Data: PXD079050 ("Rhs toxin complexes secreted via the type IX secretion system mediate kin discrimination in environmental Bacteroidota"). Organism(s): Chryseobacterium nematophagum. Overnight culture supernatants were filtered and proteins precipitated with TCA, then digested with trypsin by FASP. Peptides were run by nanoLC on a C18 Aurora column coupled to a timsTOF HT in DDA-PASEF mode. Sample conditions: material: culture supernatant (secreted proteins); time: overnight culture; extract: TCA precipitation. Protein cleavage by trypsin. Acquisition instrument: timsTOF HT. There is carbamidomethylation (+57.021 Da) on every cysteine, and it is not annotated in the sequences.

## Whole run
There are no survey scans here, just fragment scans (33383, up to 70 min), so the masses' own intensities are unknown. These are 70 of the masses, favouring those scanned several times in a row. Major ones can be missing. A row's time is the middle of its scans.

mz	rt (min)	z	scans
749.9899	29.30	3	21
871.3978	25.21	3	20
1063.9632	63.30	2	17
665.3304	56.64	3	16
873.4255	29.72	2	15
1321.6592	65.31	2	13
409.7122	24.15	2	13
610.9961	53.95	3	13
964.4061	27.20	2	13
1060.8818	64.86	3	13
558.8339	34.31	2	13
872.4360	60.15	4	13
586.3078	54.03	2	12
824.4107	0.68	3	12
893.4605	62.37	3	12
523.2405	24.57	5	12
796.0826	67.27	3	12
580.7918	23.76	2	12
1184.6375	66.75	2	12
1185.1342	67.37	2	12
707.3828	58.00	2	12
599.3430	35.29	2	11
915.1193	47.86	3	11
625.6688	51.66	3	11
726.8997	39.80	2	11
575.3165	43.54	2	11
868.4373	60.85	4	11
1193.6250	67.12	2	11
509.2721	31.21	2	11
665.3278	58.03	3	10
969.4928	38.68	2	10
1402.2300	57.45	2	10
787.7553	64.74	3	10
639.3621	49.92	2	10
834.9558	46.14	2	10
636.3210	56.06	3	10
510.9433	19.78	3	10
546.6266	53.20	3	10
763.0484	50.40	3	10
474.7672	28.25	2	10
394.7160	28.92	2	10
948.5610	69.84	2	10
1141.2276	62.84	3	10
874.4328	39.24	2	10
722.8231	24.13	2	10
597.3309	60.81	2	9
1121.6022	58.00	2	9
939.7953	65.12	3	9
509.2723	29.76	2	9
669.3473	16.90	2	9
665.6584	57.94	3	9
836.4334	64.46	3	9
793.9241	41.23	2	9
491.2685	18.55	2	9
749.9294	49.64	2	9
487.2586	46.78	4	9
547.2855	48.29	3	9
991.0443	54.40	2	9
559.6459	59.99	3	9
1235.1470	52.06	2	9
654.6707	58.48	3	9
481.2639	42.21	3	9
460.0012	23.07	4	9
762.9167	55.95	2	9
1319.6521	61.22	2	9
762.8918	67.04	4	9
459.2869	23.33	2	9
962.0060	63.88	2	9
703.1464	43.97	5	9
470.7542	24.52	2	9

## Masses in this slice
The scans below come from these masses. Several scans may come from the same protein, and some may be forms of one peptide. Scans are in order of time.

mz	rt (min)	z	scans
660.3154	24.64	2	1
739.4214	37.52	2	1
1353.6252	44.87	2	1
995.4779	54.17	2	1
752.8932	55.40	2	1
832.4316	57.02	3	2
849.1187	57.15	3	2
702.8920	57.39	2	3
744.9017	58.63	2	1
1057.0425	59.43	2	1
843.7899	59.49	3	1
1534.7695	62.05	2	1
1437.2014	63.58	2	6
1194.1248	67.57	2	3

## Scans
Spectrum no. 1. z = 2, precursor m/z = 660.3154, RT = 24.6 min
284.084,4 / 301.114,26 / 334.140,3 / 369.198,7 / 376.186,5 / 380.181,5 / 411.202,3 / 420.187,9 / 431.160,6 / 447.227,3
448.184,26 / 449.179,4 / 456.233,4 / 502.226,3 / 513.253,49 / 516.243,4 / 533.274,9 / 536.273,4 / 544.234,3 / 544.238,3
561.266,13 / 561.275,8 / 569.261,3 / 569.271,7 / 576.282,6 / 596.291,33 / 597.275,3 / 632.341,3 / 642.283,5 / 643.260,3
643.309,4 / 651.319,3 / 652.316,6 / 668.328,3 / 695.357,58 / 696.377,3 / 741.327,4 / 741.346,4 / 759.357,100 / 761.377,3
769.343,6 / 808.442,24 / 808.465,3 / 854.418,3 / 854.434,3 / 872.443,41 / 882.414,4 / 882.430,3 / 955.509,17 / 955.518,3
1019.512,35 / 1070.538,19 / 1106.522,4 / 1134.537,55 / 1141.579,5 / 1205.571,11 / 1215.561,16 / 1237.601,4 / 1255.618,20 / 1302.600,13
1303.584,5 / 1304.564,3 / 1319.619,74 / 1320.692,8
Marked peaks:
369.20  y3
456.23  y4
513.25  y5
759.36  y7
380.18  y7^2
872.44  y8
1019.51  y9
1134.54  y10
1205.57  y11
301.11  b3
448.18  b4
561.27  b5
596.29  y6-CH4SO
642.28  y6-H2O
643.26  y6-NH3
695.36  y7-CH4SO
741.35  y7-H2O
808.44  y8-CH4SO
854.43  y8-H2O
955.51  y9-CH4SO
1070.54  y10-CH4SO
1141.58  y11-CH4SO
284.08  b3-NH3
431.16  b4-NH3
544.24  b5-NH3
643.31  b6-NH3
420.19  a4
533.27  a5
1319.62  precursor
334.14  internal ADF
376.19  internal DFI
447.23  internal ADFI
Plausible peptides:
1) NADFIVM(+15.99)GSHGR	99%
Protein: Universal stress protein (D1631_06510, A0A3M7L8Y3)

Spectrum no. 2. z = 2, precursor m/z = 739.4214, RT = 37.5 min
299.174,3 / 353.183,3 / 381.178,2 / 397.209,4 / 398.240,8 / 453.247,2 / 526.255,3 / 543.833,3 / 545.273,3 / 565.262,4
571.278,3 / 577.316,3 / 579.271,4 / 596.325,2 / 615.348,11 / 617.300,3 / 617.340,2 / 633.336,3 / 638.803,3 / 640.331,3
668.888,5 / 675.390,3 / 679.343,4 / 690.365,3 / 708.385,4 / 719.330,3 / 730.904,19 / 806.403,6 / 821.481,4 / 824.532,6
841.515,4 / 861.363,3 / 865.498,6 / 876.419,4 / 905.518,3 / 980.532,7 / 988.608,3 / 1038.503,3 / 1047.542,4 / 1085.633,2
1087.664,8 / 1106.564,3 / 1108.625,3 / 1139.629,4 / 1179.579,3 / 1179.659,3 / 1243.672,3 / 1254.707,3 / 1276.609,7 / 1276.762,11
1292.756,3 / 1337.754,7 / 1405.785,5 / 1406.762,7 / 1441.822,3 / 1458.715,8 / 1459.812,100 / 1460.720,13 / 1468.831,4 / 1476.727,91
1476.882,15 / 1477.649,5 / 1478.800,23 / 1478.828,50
Marked peaks:
397.21  y3
526.26  y4
865.50  y7
980.53  y8
1108.63  y9
1179.66  y10
1292.76  y11
675.39  y12^2
299.17  b3
353.18  b4-NH3
821.48  b8-H2O
730.90  precursor-NH3^2
Plausible peptides:
1) QGIAKDIILEYSK	90%
Protein: Universal stress protein (D1631_06510, A0A3M7L8Y3)

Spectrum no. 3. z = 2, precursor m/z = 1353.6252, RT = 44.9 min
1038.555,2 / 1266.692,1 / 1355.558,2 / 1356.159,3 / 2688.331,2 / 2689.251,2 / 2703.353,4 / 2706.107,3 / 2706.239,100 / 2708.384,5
Marked peaks:
1038.56  y9
1266.69  y11
2706.24  precursor
Plausible peptides:
1) SYNEHSSSDTFANIDPVYVYNVGK	60%
2) none of these	40%
Protein: T9SS C-terminal target domain-containing protein (D1632_10965, A0A3M7LF37), if the peptide is right

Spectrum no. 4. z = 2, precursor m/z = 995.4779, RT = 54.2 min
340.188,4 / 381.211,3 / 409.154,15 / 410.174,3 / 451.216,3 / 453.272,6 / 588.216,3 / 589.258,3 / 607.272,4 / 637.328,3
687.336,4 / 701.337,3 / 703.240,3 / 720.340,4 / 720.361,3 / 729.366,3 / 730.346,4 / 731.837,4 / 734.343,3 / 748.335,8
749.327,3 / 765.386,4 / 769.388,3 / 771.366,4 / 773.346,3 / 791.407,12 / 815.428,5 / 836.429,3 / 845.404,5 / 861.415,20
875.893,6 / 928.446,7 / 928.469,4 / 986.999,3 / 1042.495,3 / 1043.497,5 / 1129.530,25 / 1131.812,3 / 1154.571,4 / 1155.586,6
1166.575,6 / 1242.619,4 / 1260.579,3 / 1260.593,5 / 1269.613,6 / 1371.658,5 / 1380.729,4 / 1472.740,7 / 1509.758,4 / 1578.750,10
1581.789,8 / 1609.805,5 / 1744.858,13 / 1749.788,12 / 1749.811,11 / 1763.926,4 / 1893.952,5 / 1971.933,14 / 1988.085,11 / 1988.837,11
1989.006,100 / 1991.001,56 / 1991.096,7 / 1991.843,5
Marked peaks:
1129.53  y9
1242.62  y10
1371.66  y11
1581.79  y13
791.41  y13^2
1744.86  y14
409.15  b3
748.34  b6
861.42  b7
720.34  a6
340.19  internal PLE
453.27  internal PLEI
Plausible peptides:
1) NMYPLEIPEQNGFFYK	90%
Protein: UDP-glucose 6-dehydrogenase (D1632_03575, A0A3M7LG54)
Likely interfering peptide: TDYVQLNLNYQQQFSK/2 at m/z 994.99, with y3 381.21, b5 607.27, y5 637.33, b6 720.36, y6 765.39, y7 928.45, y8 1042.50, y9 1155.59

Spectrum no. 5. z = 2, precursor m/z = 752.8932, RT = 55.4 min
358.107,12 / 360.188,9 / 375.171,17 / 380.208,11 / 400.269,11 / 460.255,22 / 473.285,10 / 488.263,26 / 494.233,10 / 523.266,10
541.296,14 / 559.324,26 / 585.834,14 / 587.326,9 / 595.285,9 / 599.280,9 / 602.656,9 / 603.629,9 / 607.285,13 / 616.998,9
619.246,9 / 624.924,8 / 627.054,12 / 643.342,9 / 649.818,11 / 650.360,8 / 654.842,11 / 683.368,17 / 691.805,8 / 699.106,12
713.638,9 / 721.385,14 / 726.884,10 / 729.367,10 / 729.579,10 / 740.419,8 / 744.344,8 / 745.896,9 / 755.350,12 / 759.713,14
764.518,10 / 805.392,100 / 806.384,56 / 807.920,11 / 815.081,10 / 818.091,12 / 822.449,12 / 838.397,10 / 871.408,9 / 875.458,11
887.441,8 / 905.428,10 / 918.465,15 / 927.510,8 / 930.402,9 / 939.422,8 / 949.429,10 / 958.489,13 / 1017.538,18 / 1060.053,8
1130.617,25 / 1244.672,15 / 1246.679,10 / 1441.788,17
Marked peaks:
494.23  y4
805.39  y7
918.47  y8
1017.54  y9
1130.62  y10
1244.67  y11
375.17  b3
488.26  b4
587.33  b5
683.37  b6-NH3
Plausible peptides:
1) M(+15.99)INIVLPVDFGDR	99%
Protein: Universal stress protein (D1631_06510, A0A3M7L8Y3)

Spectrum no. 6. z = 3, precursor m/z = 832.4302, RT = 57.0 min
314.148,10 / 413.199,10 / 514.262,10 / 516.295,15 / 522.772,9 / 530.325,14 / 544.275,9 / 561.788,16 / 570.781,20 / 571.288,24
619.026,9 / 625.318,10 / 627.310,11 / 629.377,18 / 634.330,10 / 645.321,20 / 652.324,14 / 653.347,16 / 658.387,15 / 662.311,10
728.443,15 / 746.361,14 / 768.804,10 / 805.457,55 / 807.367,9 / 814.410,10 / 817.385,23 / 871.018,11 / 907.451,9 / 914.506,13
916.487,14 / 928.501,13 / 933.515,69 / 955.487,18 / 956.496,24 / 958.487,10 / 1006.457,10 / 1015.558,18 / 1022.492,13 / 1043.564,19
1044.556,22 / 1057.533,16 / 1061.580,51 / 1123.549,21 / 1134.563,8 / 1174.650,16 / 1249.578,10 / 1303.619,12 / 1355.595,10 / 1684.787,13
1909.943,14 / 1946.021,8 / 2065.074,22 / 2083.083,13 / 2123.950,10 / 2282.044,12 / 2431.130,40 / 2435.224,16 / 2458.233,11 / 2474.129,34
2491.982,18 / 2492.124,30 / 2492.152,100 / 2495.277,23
Marked peaks:
530.33  y5
658.39  y6
805.46  y7
933.52  y8
1061.58  y9
1174.65  y10
2083.08  y18
314.15  b3
514.26  b5
956.50  b9
1057.53  b10
916.49  y8-NH3
1044.56  y9-NH3
522.77  y9-NH3^2
2065.07  y18-H2O
1303.62  b12-H2O
2495.28  precursor
Plausible peptides:
1) ANQVTQSNITTYLQQFQNLGVK	90%
Protein: T9SS C-terminal target domain-containing protein (D1632_10965, A0A3M7LF37)

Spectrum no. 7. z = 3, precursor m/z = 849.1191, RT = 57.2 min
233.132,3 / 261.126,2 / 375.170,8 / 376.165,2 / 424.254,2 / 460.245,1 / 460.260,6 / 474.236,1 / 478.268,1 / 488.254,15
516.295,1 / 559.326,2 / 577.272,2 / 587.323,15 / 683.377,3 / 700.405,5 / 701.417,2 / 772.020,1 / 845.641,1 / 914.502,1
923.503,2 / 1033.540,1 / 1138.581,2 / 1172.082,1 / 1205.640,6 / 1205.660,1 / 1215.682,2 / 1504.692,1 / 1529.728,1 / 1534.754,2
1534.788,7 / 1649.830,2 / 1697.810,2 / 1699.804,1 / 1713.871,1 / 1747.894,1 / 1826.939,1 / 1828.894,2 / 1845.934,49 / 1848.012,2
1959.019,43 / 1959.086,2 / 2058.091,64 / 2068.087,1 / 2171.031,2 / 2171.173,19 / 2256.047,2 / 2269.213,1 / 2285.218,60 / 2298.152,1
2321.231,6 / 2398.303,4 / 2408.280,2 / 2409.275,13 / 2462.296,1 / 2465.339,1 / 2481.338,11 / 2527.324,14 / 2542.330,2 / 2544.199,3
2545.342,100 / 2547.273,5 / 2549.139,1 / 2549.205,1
Against scan 5, the neutral mass is about 1040.56 Da heavier. Recurring here: scan 5's b3, b4 and b5. Moved by the same mass: that scan's y4 to 1534.79 (y14 here), y7 to 1845.93 (y17 here), y8 to 1959.02 (y18 here), y9 to 2058.09 (y19 here), y10 to 2171.17 (y20 here).
Marked peaks:
1534.79  y14
1845.93  y17
1959.02  y18
2058.09  y19
2171.17  y20
2285.22  y21
2398.30  y22
261.13  b2
375.17  b3
488.25  b4
587.32  b5
700.41  b6
1828.89  y17-NH3
424.25  b4-CH4SO
683.38  b6-NH3
233.13  a2
460.26  a4
559.33  a5
2545.34  precursor
Plausible peptides:
1) M(+15.99)INIVLPVDFGDRSEQLVDAAVK	90%
Protein: Universal stress protein (D1631_06510, A0A3M7L8Y3)

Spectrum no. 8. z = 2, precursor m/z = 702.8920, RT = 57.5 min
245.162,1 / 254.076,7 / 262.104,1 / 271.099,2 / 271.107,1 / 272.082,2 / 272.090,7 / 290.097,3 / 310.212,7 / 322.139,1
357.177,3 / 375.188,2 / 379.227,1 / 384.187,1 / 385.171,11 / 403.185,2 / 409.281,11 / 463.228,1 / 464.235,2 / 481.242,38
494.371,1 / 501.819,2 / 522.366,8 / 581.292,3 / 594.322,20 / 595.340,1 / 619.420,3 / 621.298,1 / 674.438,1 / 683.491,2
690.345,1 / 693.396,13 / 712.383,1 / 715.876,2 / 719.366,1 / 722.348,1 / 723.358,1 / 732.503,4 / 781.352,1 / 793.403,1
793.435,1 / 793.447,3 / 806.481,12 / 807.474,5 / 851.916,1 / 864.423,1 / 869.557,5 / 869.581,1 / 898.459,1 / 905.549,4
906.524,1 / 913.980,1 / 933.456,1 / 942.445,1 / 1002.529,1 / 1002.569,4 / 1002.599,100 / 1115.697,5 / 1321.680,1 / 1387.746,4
Marked peaks:
271.11  y2
384.19  y3
481.24  y4
594.32  y5
693.40  y6
806.48  y7
905.55  y8
1002.60  y9
1115.70  y10
290.10  b3
403.19  b4
712.38  b7
463.23  y4-H2O
272.09  b3-H2O
385.17  b4-H2O
581.29  b6-H2O
793.45  b8-H2O
906.52  b9-H2O
262.10  a3
375.19  a4
310.21  internal IPV
409.28  internal PVLV
522.37  internal PVLVI
619.42  internal PVLVIP
Plausible peptides:
1) DSSIPVLVIPIHD	99%
Protein: Universal stress protein (D1631_06510, A0A3M7L8Y3)

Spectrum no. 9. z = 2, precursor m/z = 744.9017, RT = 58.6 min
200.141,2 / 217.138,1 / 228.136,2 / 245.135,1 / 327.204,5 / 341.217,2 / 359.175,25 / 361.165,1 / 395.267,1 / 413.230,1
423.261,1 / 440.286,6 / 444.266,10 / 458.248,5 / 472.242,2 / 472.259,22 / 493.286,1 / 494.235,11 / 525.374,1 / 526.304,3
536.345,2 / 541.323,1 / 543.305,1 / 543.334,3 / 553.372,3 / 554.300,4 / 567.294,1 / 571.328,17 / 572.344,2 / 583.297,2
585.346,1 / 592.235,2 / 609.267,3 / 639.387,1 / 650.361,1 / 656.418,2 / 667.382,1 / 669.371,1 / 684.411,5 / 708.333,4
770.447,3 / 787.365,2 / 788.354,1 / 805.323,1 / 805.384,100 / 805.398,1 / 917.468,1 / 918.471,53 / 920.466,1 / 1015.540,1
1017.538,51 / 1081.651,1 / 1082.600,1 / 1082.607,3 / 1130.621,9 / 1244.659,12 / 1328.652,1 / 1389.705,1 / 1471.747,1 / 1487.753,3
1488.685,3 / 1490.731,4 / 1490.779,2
Against scan 5, this peptide measures about 15.98 Da lighter. Recurring here: that scan's y4, y7, y8, y9, y10 and y11.
Marked peaks:
494.24  y4
609.27  y5
708.33  y6
805.38  y7
918.47  y8
1017.54  y9
1130.62  y10
1244.66  y11
245.14  b2
359.18  b3
472.26  b4
571.33  b5
684.41  b6
592.24  y5-NH3
788.35  y7-NH3
554.30  b5-NH3
667.38  b6-NH3
217.14  a2
444.27  a4
543.33  a5
656.42  a6
200.14  internal IN-CO
228.14  internal IN
327.20  internal NIV
341.22  internal INI
440.29  internal INIV
Plausible peptides:
1) MINIVLPVDFGDR	99%
Protein: Universal stress protein (D1631_06510, A0A3M7L8Y3)

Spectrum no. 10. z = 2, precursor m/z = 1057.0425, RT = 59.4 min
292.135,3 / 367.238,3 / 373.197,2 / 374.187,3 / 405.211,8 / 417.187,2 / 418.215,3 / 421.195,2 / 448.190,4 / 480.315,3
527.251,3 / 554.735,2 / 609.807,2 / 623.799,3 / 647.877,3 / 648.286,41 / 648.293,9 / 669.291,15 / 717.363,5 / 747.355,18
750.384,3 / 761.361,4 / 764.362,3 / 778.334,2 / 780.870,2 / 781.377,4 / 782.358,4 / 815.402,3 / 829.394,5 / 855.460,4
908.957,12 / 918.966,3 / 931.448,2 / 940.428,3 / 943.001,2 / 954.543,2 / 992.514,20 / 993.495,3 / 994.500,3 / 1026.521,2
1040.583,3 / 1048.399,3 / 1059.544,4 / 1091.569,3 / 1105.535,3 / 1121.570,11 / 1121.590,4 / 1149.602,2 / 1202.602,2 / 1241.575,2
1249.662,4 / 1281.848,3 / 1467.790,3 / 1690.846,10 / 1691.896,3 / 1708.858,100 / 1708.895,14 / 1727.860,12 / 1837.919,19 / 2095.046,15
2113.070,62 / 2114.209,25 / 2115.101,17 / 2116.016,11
Marked peaks:
669.29  y5
992.51  y8
1091.57  y9
1249.66  y11
1708.86  y15
918.97  y16^2
405.21  b3
750.38  b6
1121.57  b10
1837.92  b16
764.36  y6-H2O
1690.85  y15-H2O
2113.07  precursor
717.36  internal PIIFMD
Plausible peptides:
1) IYQPFTNTGVPIIFMDEK	90%
Protein: UDP-glucose 6-dehydrogenase (D1632_03575, A0A3M7LG54)

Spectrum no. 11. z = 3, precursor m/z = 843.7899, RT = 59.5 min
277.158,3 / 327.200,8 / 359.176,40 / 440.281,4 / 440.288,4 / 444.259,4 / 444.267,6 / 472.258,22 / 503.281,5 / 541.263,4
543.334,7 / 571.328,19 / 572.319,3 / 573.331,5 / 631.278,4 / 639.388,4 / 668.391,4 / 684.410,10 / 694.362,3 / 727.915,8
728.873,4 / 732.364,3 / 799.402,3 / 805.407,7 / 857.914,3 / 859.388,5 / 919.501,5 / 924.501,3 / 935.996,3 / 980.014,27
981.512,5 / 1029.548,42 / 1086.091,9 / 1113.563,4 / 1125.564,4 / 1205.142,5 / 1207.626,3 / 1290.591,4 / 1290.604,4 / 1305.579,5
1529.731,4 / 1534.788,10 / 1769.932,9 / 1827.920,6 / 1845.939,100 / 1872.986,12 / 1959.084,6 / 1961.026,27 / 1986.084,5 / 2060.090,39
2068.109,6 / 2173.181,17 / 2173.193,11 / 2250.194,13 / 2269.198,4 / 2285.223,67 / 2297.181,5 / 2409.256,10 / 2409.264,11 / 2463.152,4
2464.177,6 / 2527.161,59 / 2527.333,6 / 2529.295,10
Against scan 7, the neutral mass is about 15.99 Da lighter. Recurring here: scan 7's y14, y17 and y21. Moved by the same mass: that scan's b3 to 359.18, b4 to 472.26, b5 to 571.33, b6 to 684.41.
Marked peaks:
503.28  y5
694.36  y13^2
1534.79  y14
1845.94  y17
980.01  y18^2
1029.55  y19^2
1086.09  y20^2
2285.22  y21
359.18  b3
472.26  b4
571.33  b5
684.41  b6
1827.92  y17-H2O
444.27  a4
543.33  a5
327.20  internal NIV
440.29  internal INIV
Plausible peptides:
1) MINIVLPVDFGDRSEQLVDAAVK	90%
Protein: Universal stress protein (D1631_06510, A0A3M7L8Y3)

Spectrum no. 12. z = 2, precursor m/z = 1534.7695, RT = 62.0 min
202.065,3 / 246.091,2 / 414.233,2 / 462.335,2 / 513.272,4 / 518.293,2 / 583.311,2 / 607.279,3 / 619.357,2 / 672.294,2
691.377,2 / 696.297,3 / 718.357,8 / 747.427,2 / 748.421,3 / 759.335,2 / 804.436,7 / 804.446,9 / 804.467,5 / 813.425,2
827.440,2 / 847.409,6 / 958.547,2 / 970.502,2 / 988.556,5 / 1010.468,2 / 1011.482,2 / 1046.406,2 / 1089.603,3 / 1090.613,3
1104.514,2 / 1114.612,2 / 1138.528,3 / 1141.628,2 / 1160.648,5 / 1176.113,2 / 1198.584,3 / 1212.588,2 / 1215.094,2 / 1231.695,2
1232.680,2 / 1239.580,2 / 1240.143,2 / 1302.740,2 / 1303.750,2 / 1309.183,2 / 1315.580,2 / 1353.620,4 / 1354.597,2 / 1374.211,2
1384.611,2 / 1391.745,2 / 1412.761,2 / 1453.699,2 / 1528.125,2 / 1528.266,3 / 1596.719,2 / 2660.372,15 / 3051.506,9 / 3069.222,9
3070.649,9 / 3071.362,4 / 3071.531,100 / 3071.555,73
Marked peaks: nothing assigned
Plausible peptides: unknown
Several fragments fit a peptide of similar m/z: MNYPVIEYQTNGANVAAAATAIGGDLLTTK/2 at m/z 1534.27, with b2 246.09, b6 718.36, y7 747.43, y8 804.45, b8 1010.47, b9 1138.53, y12 1160.65, y13 1231.70, b10 1239.58, b11 1353.62

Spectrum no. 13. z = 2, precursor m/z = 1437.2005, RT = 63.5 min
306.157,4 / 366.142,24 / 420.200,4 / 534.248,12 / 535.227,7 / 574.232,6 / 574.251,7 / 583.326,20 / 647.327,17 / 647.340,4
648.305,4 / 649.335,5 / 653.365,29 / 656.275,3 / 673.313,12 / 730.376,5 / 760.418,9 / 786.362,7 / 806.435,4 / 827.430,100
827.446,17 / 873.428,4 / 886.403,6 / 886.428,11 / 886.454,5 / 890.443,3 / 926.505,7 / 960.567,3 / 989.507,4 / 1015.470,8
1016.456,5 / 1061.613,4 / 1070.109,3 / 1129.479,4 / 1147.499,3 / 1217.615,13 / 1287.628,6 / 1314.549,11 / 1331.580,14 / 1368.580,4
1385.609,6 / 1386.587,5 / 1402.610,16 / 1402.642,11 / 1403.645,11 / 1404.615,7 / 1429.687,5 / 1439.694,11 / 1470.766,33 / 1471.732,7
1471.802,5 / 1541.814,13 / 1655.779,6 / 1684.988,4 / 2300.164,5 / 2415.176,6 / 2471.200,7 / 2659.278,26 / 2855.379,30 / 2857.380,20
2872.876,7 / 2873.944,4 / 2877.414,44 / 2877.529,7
Marked peaks: nothing assigned
Plausible peptides: no confident match

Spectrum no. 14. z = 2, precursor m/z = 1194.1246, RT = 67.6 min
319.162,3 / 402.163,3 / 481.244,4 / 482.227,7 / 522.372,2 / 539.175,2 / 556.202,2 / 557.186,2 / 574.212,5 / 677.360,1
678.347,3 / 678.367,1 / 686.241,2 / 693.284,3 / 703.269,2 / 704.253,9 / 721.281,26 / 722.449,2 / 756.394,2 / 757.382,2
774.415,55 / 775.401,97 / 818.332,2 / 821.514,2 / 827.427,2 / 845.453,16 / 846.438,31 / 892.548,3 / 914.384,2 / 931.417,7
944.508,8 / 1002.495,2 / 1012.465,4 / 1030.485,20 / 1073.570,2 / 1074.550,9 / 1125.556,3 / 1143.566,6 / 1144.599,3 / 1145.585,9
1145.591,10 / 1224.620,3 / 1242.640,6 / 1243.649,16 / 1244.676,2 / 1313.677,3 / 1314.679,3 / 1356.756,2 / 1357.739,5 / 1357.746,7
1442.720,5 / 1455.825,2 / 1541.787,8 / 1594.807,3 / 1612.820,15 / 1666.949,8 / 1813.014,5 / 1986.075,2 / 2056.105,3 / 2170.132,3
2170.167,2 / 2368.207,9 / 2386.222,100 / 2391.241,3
Marked peaks: nothing assigned
Plausible peptides: unidentified
Several fragments fit a peptide of similar m/z: DTNAGDFPLVLVAEVAPPVYNGK/2 at m/z 1193.62, with b4 402.16, y4 481.24, b6 574.21, y6 677.36, b7 721.28, y7 774.42, b8 818.33, y8 845.45, b9 931.42, b10 1030.49, b11 1143.57, y11 1144.60, b12 1242.64, b13 1313.68, y13 1356.76, b14 1442.72, y14 1455.83, b15 1541.79, b16 1612.82, y17 1813.01, y20 2056.11, y21 2170.17

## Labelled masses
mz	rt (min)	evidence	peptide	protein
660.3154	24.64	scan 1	NADFIVM(+15.99)GSHGR	Universal stress protein (A0A3M7L8Y3)
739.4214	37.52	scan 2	QGIAKDIILEYSK	Universal stress protein (A0A3M7L8Y3)
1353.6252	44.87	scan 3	SYNEHSSSDTFANIDPVYVYNVGK (uncertain)	T9SS C-terminal target domain-containing protein (A0A3M7LF37), if the peptide is right
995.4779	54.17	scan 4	NMYPLEIPEQNGFFYK	UDP-glucose 6-dehydrogenase (A0A3M7LG54)
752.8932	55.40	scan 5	M(+15.99)INIVLPVDFGDR	Universal stress protein (A0A3M7L8Y3)
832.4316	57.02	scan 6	ANQVTQSNITTYLQQFQNLGVK	T9SS C-terminal target domain-containing protein (A0A3M7LF37)
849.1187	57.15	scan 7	M(+15.99)INIVLPVDFGDRSEQLVDAAVK	Universal stress protein (A0A3M7L8Y3)
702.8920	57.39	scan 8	DSSIPVLVIPIHD	Universal stress protein (A0A3M7L8Y3)
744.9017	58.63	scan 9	MINIVLPVDFGDR	Universal stress protein (A0A3M7L8Y3)
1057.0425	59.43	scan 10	IYQPFTNTGVPIIFMDEK	UDP-glucose 6-dehydrogenase (A0A3M7LG54)
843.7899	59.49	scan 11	MINIVLPVDFGDRSEQLVDAAVK	Universal stress protein (A0A3M7L8Y3)
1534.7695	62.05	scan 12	unlabelled	-
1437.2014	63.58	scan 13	unlabelled	-
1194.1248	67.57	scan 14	unlabelled	-

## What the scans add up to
- Scans 1, 2, 5, 7, 8, 9 and 11: 5 peptides of Universal stress protein (D1631_06510, A0A3M7L8Y3). These scans cover residues 1-23, 89-101, 104-115 and 133-145 of its 145 residues.
- Scans 4 and 10: 2 peptides of UDP-glucose 6-dehydrogenase (D1632_03575, A0A3M7LG54). These scans cover residues 182-199 and 413-428 of its 437 residues.